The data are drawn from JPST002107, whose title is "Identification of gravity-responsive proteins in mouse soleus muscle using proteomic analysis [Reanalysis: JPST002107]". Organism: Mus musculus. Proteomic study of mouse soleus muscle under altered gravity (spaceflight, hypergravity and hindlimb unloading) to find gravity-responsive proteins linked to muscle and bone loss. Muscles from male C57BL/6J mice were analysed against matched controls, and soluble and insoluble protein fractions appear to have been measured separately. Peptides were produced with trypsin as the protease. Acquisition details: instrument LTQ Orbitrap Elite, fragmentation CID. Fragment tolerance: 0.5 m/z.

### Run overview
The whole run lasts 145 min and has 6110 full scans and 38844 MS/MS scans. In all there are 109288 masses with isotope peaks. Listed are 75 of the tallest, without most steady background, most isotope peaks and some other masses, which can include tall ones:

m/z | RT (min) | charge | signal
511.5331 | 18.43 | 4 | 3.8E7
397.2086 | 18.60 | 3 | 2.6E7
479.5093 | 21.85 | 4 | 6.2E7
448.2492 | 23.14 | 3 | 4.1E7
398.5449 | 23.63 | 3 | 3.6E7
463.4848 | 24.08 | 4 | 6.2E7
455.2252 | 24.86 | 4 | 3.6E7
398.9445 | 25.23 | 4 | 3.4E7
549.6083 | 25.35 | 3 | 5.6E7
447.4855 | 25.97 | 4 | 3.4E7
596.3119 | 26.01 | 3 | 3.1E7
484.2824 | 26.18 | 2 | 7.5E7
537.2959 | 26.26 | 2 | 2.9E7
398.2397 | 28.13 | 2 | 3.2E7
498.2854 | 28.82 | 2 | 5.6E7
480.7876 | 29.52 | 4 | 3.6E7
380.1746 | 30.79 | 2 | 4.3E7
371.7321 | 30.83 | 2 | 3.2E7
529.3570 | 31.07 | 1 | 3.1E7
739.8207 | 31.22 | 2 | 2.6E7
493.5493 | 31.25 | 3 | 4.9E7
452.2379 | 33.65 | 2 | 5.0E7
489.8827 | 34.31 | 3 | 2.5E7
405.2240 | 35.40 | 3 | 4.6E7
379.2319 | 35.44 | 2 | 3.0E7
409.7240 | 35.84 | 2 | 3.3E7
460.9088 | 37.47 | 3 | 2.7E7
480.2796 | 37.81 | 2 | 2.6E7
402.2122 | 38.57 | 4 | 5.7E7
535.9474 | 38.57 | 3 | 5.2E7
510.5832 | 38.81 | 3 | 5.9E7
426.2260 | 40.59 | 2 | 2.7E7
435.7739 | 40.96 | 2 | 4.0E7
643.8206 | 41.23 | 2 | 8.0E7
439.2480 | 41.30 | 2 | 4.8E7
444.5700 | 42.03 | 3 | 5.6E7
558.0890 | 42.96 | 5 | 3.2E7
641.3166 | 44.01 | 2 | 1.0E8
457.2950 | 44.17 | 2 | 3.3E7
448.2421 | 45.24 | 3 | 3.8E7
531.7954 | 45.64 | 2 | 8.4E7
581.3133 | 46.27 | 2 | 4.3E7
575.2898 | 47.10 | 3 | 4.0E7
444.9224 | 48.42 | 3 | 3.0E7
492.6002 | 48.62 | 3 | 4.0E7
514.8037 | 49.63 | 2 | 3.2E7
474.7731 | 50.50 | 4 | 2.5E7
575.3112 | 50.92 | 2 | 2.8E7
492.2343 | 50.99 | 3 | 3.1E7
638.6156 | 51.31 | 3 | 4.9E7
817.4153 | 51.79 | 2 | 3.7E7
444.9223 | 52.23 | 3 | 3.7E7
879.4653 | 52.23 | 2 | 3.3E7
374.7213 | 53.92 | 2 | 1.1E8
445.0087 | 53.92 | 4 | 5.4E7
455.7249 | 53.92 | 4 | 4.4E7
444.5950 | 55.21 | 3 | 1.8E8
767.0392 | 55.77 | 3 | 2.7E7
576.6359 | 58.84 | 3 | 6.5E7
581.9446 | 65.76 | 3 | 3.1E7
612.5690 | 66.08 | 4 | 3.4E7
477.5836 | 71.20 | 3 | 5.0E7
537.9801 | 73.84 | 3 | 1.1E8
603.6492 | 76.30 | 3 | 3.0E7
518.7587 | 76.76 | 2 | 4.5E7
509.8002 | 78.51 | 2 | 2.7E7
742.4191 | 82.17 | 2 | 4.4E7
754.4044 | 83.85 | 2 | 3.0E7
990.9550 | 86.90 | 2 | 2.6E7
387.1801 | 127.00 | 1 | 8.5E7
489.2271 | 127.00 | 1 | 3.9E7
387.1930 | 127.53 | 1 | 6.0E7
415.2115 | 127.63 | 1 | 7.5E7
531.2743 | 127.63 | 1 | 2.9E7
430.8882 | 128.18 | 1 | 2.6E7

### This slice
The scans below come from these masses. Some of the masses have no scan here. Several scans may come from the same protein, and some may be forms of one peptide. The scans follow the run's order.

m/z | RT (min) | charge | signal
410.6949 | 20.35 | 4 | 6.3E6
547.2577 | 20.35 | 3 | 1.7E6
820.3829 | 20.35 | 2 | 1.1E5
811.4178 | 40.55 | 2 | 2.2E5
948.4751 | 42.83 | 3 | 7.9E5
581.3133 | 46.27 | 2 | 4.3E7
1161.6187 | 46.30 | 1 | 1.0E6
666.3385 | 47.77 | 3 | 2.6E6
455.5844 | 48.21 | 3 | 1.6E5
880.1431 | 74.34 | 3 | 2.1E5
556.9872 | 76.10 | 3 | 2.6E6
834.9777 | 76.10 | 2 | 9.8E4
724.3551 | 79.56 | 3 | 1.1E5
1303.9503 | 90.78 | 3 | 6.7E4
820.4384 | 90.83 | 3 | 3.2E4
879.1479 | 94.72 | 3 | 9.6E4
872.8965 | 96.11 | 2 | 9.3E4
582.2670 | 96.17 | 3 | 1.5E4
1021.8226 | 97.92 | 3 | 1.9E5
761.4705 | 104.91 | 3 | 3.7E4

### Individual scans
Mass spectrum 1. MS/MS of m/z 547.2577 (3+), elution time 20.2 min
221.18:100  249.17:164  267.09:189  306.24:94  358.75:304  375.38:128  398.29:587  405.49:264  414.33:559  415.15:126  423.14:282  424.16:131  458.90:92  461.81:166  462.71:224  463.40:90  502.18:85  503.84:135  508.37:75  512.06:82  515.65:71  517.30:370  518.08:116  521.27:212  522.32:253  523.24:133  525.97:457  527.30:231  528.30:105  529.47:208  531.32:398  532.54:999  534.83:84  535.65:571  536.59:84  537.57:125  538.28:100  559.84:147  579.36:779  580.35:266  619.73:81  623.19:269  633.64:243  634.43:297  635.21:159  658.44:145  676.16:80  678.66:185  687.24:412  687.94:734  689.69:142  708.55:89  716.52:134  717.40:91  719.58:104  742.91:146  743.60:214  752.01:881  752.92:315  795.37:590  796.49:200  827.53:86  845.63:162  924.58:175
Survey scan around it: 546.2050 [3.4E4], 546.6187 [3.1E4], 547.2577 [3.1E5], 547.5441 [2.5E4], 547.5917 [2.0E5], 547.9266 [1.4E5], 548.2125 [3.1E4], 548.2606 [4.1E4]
Peptide candidates: {"HEERQDEHGFISR": 0.99}
From: Alpha-crystallin B chain (Cryab, P23927)
Assignments:
m/z 249.17: b2-H2O
m/z 267.09: b2
m/z 358.75: y6 2+
m/z 375.38: y3
m/z 398.29: b6 2+
m/z 423.14: y7 2+
m/z 462.71: b7 2+
m/z 522.32: y4
m/z 531.32: b8 2+
m/z 559.84: b9 2+
m/z 579.36: y5
m/z 580.35: y5 isotope
m/z 623.19: y10 2+
m/z 633.64: b10 2+
m/z 687.24: y11 2+
m/z 716.52: y6
m/z 752.01: y12 2+
m/z 795.37: b6
m/z 796.49: b6 isotope
m/z 845.63: y7
m/z 924.58: b7

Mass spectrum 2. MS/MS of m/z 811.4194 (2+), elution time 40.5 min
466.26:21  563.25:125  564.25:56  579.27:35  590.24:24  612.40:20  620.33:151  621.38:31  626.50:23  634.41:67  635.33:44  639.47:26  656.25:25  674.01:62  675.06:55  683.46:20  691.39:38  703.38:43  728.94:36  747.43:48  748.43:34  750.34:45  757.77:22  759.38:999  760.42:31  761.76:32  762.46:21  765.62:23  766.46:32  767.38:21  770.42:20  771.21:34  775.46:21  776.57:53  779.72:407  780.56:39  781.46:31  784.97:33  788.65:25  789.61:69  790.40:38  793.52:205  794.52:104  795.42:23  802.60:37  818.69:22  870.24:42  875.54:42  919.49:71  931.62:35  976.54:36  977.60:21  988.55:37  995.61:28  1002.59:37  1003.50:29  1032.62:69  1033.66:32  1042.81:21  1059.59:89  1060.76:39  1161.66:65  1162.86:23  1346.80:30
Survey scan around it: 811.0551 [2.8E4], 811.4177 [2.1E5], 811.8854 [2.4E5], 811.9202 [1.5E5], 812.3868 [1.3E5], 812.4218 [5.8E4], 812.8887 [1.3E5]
Peptide candidates: {"M[Oxidation]QK[Carbamidomethyl]EITALAPSTMK": 0.65, "[Carbamidomethyl]-M[Oxidation]QKEITALAPSTMK": 0.10}
These differ only in where the modification sits.
From: Actin, alpha skeletal muscle (Acta1, P68134) (or a close relative), if the peptide is right
Assignments for the first candidate:
m/z 466.26: y4
m/z 563.25: y5
m/z 564.25: y5 isotope
m/z 590.24: b4
m/z 634.41: y6
m/z 703.38: b5
m/z 747.43: y7
m/z 875.54: b7
m/z 919.49: y9
m/z 988.55: b8
m/z 1032.62: y10
m/z 1033.66: y10 isotope
m/z 1059.59: b9
m/z 1060.76: b9 isotope
m/z 1161.66: y11
m/z 1162.86: y11 isotope
m/z 1346.80: y12

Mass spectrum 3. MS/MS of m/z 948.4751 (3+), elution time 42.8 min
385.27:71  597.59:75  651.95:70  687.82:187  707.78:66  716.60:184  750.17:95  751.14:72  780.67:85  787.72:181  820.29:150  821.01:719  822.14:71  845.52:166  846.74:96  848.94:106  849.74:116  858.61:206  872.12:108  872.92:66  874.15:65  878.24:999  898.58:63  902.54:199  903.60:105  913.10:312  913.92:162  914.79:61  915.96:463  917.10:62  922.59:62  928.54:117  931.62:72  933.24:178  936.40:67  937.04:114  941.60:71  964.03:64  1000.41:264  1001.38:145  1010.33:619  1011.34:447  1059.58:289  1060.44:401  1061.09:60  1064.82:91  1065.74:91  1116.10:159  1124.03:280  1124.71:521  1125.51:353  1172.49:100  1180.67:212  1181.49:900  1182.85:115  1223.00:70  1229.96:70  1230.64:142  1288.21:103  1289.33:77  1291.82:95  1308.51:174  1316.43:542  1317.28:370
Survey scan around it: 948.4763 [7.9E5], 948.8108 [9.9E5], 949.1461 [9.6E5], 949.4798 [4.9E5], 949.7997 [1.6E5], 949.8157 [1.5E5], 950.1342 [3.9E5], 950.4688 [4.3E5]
Peptide candidates: {"VLGDVIEVH[Carbamidomethyl]GKHEERQDEHGFISR": 0.25, "VLGDVIEVHGK[Carbamidomethyl]HEERQDEHGFISR": 0.20, "VLGDVIEVHGKH[Carbamidomethyl]EERQDEHGFISR": 0.10, "VLGDVIEVHGKHEERQD[Carbamidomethyl]EHGFISR": 0.05}
These differ only in where the modification sits.
From: Alpha-crystallin B chain (Cryab, P23927), if the peptide is right
Assignments for the first candidate:
m/z 385.27: b4
m/z 597.59: b6
m/z 716.60: y6
m/z 787.72: y19 3+
m/z 820.29: y13 2+
m/z 845.52: y7
m/z 878.24: b15 2+ or y22 3+
m/z 913.10: y15 2+
m/z 1000.41: b17 2+
m/z 1010.33: y16 2+
m/z 1059.58: y17 2+
m/z 1064.82: b18 2+
m/z 1124.03: y18 2+ or b19-H2O 2+
m/z 1180.67: y19 2+
m/z 1291.82: b22 2+
m/z 1316.43: y22 2+

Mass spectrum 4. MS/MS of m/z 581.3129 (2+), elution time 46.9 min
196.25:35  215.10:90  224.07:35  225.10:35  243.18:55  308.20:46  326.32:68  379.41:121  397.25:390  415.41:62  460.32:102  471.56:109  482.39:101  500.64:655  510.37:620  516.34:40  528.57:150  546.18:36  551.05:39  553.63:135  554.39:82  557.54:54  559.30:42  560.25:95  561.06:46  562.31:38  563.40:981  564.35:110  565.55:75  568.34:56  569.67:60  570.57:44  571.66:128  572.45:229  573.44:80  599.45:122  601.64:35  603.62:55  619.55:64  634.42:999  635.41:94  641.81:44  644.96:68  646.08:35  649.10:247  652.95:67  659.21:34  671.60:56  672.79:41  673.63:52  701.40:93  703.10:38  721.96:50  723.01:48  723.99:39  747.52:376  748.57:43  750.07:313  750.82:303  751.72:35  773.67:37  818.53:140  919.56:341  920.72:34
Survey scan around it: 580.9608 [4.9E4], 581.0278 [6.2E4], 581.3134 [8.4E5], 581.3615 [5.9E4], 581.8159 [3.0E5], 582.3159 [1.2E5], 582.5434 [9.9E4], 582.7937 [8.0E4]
Peptide candidates: {"EITALAPSTMK": 0.99}
From: Actin, alpha skeletal muscle (Acta1, P68134) (or a close relative)
Assignments:
m/z 215.10: a2
m/z 243.18: b2
m/z 326.32: b3-H2O
m/z 379.41: y3
m/z 397.25: b4-H2O
m/z 415.41: b4
m/z 460.32: y9 2+
m/z 510.37: b5-H2O
m/z 563.40: y5
m/z 564.35: y5 isotope
m/z 572.45: precursor-H2O 2+
m/z 599.45: b6
m/z 634.42: y6
m/z 635.41: y6 isotope
m/z 747.52: y7
m/z 748.57: y7 isotope
m/z 818.53: y8
m/z 919.56: y9
m/z 920.72: y9 isotope

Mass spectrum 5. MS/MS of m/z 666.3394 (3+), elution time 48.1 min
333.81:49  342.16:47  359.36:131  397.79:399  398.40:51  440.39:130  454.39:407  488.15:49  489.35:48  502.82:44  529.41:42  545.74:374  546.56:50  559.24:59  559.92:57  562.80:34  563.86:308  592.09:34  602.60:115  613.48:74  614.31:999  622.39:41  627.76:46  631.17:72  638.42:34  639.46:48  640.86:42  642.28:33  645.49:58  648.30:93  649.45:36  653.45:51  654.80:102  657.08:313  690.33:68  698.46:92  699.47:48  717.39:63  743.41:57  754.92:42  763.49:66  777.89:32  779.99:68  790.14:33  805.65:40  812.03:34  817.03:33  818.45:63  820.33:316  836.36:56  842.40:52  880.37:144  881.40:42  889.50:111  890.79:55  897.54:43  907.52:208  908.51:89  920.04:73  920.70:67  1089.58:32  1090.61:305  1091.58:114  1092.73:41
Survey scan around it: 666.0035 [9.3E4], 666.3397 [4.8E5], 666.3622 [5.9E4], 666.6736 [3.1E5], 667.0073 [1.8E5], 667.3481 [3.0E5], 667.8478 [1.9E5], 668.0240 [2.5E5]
Peptide candidates: {"RQLMHQLPIYDQDPSR": 0.99}
From: LIM and cysteine-rich domains protein 1 (Lmcd1, Q8VEE1)
Assignments:
m/z 359.36: y3 or y6 2+
m/z 397.79: b6 2+
m/z 398.40: b3
m/z 454.39: b7 2+
m/z 529.41: b4
m/z 545.74: y9 2+
m/z 602.60: y10 2+
m/z 614.31: y15 3+
m/z 640.86: b10 2+
m/z 648.30: b5-H2O
m/z 698.46: b11 2+
m/z 717.39: y6
m/z 820.33: b13 2+
m/z 880.37: y7
m/z 881.40: y7 isotope
m/z 889.50: b7-H2O
m/z 907.52: b7
m/z 908.51: b7 isotope
m/z 1090.61: y9
m/z 1091.58: y9 isotope

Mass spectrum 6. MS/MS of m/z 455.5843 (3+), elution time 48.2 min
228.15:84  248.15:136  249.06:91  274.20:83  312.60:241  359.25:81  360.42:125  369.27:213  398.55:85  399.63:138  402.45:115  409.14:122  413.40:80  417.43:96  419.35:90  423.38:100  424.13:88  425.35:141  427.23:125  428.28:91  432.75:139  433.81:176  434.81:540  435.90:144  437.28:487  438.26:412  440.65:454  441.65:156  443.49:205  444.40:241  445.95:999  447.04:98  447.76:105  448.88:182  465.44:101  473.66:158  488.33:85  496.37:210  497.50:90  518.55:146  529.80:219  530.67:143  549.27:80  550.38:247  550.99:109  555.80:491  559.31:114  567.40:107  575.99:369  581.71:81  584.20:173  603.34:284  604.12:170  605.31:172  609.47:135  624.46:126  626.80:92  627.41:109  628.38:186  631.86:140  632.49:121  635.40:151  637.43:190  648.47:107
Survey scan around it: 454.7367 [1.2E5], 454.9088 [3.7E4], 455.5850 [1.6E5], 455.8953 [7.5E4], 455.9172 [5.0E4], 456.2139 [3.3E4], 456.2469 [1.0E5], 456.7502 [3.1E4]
Peptide candidates: {"[Carbamidomethyl]-GRLEDLGAALHR": 0.25, "GRLE[Carbamidomethyl]DLGAALHR": 0.25, "GRLED[Carbamidomethyl]LGAALHR": 0.15}
These differ only in where the modification sits.
From: Inactive ADP-ribosyltransferase ARH2 (Adprhl1, Q8BGK2), if the peptide is right
Assignments for the first candidate:
m/z 369.27: y7 2+
m/z 425.35: y3
m/z 496.37: y4
m/z 497.50: y4 isotope
m/z 567.40: y5
m/z 624.46: y6
m/z 628.38: b5

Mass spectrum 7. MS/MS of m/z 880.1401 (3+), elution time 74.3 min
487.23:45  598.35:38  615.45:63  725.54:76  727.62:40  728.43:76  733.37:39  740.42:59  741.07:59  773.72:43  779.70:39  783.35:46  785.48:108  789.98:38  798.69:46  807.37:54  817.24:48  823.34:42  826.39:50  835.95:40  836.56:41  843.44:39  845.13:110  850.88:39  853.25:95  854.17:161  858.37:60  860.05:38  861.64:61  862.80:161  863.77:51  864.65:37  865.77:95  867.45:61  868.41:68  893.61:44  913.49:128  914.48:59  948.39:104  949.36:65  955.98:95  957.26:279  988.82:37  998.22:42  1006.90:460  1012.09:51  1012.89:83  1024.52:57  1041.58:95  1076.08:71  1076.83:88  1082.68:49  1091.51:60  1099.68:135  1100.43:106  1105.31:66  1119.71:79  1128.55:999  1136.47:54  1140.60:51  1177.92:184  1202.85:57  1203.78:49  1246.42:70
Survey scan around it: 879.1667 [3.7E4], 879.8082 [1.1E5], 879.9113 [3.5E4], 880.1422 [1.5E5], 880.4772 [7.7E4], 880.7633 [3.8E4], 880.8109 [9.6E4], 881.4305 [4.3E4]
Peptide candidates: {"LGLVGWVQNTDRGTVQGQLQGPVSK picked at isotope +1": 0.70, "LGLVGWVQN[Deamidated]TDRGTVQGQLQGPVSK": 0.15}
From: Acylphosphatase-1 (Acyp1, P56376)
Assignments for the first candidate:
m/z 487.23: y5
m/z 615.45: y6
m/z 725.54: b7
m/z 728.43: y7
m/z 785.48: y15 2+ or y22 3+
m/z 835.95: y16 2+
m/z 854.17: b16-H2O 2+
m/z 862.80: b16 2+
m/z 913.49: y9
m/z 914.48: y9 isotope
m/z 955.98: b18 2+
m/z 957.26: y18 2+
m/z 1006.90: y19 2+
m/z 1012.09: b19 2+
m/z 1024.52: y10-NH3
m/z 1041.58: y10
m/z 1076.08: b20 2+
m/z 1099.68: y20 2+
m/z 1128.55: y21 2+
m/z 1140.60: y11
m/z 1177.92: y22 2+

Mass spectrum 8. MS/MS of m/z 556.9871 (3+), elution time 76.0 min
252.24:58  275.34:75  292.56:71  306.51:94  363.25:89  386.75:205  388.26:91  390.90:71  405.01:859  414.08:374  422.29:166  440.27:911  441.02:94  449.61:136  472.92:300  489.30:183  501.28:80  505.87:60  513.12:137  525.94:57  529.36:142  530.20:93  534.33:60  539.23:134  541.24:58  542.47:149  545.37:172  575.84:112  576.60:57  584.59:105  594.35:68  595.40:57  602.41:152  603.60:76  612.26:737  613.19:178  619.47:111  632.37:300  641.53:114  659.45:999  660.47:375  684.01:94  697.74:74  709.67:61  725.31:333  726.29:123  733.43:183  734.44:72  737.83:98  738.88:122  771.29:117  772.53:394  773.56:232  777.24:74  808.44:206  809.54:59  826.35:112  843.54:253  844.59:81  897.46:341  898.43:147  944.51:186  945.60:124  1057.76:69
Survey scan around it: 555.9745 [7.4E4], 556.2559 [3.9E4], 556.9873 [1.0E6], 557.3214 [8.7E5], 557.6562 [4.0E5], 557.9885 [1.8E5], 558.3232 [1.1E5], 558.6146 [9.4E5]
Peptide candidates: {"LREAAALGDIREVQK": 0.98}
From: Ankyrin repeat domain-containing protein 40 (Ankrd40, Q5SUE8)
Assignments:
m/z 275.34: y2
m/z 363.25: b7 2+
m/z 386.75: y6 2+
m/z 440.27: b9-H2O 2+
m/z 449.61: b9 2+
m/z 472.92: y8 2+
m/z 505.87: b10 2+
m/z 529.36: y9 2+
m/z 541.24: b5
m/z 594.35: b6-H2O
m/z 612.26: b6
m/z 613.19: b6 isotope
m/z 659.45: y5
m/z 660.47: y5 isotope
m/z 697.74: b13 2+
m/z 725.31: b7
m/z 726.29: b7 isotope
m/z 772.53: y6
m/z 773.56: y6 isotope
m/z 897.46: b9
m/z 898.43: b9 isotope
m/z 944.51: y8
m/z 945.60: y8 isotope
m/z 1057.76: y9

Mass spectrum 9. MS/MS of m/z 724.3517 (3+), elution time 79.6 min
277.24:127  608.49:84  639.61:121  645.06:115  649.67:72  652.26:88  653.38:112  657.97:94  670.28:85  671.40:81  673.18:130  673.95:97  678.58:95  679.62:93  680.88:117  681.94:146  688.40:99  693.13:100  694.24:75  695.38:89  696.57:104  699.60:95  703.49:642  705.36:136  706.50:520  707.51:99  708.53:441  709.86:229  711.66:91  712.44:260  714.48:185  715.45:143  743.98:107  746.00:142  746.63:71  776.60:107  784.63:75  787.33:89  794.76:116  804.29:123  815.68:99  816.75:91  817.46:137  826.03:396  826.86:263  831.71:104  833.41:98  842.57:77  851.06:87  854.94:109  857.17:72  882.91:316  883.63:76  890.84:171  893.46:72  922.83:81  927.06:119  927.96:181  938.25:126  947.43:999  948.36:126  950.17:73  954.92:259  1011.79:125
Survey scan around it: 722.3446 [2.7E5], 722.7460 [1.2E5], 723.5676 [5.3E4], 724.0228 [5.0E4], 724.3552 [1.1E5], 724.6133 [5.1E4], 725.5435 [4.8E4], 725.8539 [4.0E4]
Peptide candidates: {"FEELC[Carbamidomethyl]SDLFRGTLEPVEK picked at isotope +2": 0.90}
From: Heat shock 70 kDa protein 1A (Hspa1a, Q61696) (or a close relative)
Assignments:
m/z 277.24: b2
m/z 645.06: y11 2+
m/z 649.67: b10 2+
m/z 714.48: y6
m/z 746.00: y13 2+
m/z 826.03: y14 2+
m/z 882.91: y15 2+
m/z 947.43: b16 2+ or y16 2+
m/z 1011.79: y17 2+ or b17 2+

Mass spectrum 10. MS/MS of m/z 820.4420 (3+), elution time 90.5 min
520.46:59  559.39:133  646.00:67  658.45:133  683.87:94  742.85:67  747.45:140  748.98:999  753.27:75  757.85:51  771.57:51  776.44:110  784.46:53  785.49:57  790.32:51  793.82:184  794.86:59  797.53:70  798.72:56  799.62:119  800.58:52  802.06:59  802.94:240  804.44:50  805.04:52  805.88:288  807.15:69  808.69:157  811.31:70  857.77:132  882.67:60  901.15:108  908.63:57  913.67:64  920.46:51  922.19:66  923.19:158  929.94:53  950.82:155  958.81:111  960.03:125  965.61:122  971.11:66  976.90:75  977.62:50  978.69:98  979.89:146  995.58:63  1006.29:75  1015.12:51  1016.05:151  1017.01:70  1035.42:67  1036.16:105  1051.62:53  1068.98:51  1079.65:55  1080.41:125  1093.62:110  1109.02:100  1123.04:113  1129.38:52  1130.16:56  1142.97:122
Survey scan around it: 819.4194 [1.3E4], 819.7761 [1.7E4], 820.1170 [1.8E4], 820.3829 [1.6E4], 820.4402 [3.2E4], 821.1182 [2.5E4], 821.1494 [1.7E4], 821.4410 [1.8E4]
Peptide candidates: {"LLREELQLLQ[Deamidated]EQGSYVGEVVR": 0.80, "LLREELQLLQEQ[Deamidated]GSYVGEVVR": 0.15}
These differ only in where the modification sits.
From: 26S proteasome regulatory subunit 8 (Psmc5, P62196)
Assignments for the first candidate:
m/z 559.39: y5
m/z 658.45: y6
m/z 683.87: b11 2+
m/z 776.44: b13 2+
m/z 804.44: y7-NH3
m/z 882.67: b7
m/z 908.63: y8
m/z 965.61: y9
m/z 977.62: b8-H2O
m/z 978.69: b8-NH3
m/z 979.89: b17 2+
m/z 995.58: b8
m/z 1093.62: y10 or b19 2+

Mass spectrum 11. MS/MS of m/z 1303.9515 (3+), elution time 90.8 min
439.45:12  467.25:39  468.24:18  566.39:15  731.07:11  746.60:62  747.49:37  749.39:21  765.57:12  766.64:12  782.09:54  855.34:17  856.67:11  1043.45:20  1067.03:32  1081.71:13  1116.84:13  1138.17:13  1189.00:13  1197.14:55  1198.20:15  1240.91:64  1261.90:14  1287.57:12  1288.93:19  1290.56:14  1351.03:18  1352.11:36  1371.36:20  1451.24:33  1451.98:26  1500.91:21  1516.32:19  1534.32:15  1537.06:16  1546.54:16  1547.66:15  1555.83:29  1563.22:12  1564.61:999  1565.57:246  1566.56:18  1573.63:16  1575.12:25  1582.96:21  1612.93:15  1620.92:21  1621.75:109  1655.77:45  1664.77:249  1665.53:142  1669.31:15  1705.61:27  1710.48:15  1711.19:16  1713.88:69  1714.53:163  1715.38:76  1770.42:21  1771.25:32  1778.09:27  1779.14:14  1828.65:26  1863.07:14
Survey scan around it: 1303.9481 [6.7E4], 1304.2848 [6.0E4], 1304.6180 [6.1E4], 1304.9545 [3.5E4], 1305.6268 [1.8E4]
Peptide candidates: {"QGANIVSLPEC[Carbamidomethyl]FNSPYGTTYFPDYAEKIPGESTQ[Deamidated]K": 0.35, "QGANIVSLPEC[Carbamidomethyl]FN[Deamidated]SPYGTTYFPDYAEKIPGESTQK": 0.05}
These differ only in where the modification sits.
From: Omega-amidase NIT2 (Nit2, Q9JHW2), if the peptide is right
Assignments for the first candidate:
m/z 1043.45: y27 3+
m/z 1067.03: y19 2+
m/z 1197.14: y21 2+
m/z 1240.91: y22 2+
m/z 1352.11: y12
m/z 1451.24: y25 2+
m/z 1500.91: b14-NH3
m/z 1564.61: y27 2+
m/z 1620.92: y28 2+
m/z 1621.75: b29-H2O 2+
m/z 1713.88: y30 2+
m/z 1770.42: y31 2+
m/z 1778.09: b16
m/z 1779.14: b16 isotope

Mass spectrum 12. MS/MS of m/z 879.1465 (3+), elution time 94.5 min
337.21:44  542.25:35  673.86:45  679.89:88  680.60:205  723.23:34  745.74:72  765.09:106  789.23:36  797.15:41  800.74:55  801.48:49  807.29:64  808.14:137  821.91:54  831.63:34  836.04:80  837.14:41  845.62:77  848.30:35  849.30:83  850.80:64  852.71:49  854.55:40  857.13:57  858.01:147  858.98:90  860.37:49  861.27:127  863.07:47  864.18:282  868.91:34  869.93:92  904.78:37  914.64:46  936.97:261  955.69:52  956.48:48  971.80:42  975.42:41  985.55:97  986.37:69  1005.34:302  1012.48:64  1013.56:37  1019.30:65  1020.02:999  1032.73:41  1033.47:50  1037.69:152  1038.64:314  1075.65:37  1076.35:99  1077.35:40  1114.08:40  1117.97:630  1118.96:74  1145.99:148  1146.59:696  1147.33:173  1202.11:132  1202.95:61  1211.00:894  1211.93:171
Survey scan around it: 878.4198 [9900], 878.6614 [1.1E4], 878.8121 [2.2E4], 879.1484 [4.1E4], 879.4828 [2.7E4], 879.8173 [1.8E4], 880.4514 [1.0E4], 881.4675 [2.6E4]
Peptide candidates: {"TLEGPVPLEVIVIDQNDN[Deamidated]RPIFR": 0.30, "TLEGPVPLEVIVIDQN[Deamidated]DNRPIFR": 0.25, "TLEGPVPLEVIVIDQ[Deamidated]NDNRPIFR": 0.20}
These differ only in where the modification sits.
From: Cadherin-13 (Cdh13, Q9WTR5), if the peptide is right
Assignments for the first candidate:
m/z 680.60: y17 3+
m/z 765.09: y20 3+
m/z 808.14: y21 3+
m/z 971.80: y16 2+
m/z 1020.02: y17 2+
m/z 1117.97: y19 2+
m/z 1146.59: y20 2+
m/z 1202.11: y21-H2O 2+
m/z 1211.00: y21 2+

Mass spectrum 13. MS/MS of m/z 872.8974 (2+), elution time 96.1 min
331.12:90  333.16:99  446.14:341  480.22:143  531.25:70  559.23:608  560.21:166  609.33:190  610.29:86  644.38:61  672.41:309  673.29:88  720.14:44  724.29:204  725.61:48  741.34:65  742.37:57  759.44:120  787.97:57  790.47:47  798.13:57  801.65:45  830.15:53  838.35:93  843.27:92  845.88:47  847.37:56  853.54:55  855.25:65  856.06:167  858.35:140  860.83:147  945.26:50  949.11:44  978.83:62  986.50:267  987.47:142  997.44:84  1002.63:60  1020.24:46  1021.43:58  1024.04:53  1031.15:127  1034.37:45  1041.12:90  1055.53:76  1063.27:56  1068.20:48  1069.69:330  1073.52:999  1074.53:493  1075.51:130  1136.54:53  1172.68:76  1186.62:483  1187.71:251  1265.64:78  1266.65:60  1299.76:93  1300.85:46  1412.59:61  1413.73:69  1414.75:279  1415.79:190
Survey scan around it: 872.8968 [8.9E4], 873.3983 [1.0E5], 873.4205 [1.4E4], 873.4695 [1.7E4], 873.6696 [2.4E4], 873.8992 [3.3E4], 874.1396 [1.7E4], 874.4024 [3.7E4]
Peptide candidates: {"[Carbamidomethyl]-IC[Carbamidomethyl]DLLSDFDEFSAR": 0.90}
From: Adenylosuccinate synthetase isozyme 1 (Adss1, P28650)
Assignments:
m/z 331.12: b2
m/z 333.16: y3
m/z 446.14: b3
m/z 480.22: y4
m/z 531.25: a4
m/z 559.23: b4
m/z 560.21: b4 isotope
m/z 609.33: y5
m/z 610.29: y5 isotope
m/z 644.38: a5
m/z 672.41: b5
m/z 673.29: b5 isotope
m/z 724.29: y6
m/z 741.34: b6-H2O
m/z 759.44: b6
m/z 787.97: y13 2+
m/z 853.54: y7-H2O
m/z 986.50: y8
m/z 987.47: y8 isotope
m/z 1021.43: b8
m/z 1055.53: y9-H2O
m/z 1073.52: y9
m/z 1074.53: y9 isotope
m/z 1136.54: b9
m/z 1186.62: y10
m/z 1187.71: y10 isotope
m/z 1265.64: b10
m/z 1266.65: b10 isotope
m/z 1299.76: y11
m/z 1300.85: y11 isotope
m/z 1412.59: b11
m/z 1414.75: y12
m/z 1415.79: y12 isotope

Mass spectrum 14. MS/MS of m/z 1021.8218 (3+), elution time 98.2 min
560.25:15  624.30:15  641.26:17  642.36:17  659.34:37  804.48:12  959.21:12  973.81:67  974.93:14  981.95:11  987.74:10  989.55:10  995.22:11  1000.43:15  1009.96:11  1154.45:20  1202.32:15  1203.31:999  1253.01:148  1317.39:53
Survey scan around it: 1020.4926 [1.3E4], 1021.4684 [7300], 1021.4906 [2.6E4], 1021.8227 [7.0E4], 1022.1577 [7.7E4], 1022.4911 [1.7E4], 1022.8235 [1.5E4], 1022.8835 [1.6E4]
Peptide candidates: unidentified

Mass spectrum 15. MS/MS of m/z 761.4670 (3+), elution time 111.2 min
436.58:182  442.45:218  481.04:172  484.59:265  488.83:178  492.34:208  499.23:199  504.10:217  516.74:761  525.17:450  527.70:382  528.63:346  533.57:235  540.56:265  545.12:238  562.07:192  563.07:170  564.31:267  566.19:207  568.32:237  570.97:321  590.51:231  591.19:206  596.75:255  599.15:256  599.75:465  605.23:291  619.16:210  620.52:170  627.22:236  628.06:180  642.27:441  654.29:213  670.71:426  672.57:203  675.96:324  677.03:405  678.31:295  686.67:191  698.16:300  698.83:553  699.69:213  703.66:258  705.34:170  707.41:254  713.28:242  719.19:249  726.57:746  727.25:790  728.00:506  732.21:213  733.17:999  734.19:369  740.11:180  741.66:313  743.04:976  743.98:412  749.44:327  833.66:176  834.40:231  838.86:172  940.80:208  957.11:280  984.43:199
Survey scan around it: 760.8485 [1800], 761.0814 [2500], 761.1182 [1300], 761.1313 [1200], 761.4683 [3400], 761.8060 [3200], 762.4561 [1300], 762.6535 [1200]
Peptide candidates: unknown

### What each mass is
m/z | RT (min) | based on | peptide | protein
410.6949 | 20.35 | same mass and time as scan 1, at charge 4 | HEERQDEHGFISR | Cryab
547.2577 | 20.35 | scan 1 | HEERQDEHGFISR | Cryab
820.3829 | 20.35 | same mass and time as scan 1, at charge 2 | HEERQDEHGFISR | Cryab
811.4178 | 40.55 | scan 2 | M[Oxidation]QK[Carbamidomethyl]EITALAPSTMK (uncertain) | Acta1 (or a close relative), if the peptide is right
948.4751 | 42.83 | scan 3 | VLGDVIEVH[Carbamidomethyl]GKHEERQDEHGFISR (only a guess) | Cryab, if the peptide is right
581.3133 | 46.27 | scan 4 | EITALAPSTMK | Acta1 (or a close relative)
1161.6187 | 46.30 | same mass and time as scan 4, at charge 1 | EITALAPSTMK | Acta1 (or a close relative)
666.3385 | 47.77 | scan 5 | RQLMHQLPIYDQDPSR | Lmcd1
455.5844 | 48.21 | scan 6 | [Carbamidomethyl]-GRLEDLGAALHR (only a guess) | Adprhl1, if the peptide is right
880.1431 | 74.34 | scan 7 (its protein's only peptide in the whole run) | LGLVGWVQNTDRGTVQGQLQGPVSK picked at isotope +1 (modification uncertain) | Acyp1 (rests on one peptide)
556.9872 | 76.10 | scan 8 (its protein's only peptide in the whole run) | LREAAALGDIREVQK | Ankrd40 (rests on one peptide)
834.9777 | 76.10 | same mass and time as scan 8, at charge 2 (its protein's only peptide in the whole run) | LREAAALGDIREVQK | Ankrd40 (rests on one peptide)
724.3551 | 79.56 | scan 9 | FEELC[Carbamidomethyl]SDLFRGTLEPVEK picked at isotope +2 | Hspa1a (or a close relative)
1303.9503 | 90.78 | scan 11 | QGANIVSLPEC[Carbamidomethyl]FNSPYGTTYFPDYAEKIPGESTQ[Deamidated]K (only a guess) | Nit2, if the peptide is right
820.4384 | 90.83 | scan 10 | LLREELQLLQ[Deamidated]EQGSYVGEVVR (site uncertain) | Psmc5
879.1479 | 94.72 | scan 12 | TLEGPVPLEVIVIDQNDN[Deamidated]RPIFR (only a guess) | Cdh13, if the peptide is right
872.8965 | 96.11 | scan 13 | [Carbamidomethyl]-IC[Carbamidomethyl]DLLSDFDEFSAR | Adss1
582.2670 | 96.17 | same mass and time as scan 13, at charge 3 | [Carbamidomethyl]-IC[Carbamidomethyl]DLLSDFDEFSAR | Adss1
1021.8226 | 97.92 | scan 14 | unknown | -
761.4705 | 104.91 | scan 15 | unknown | -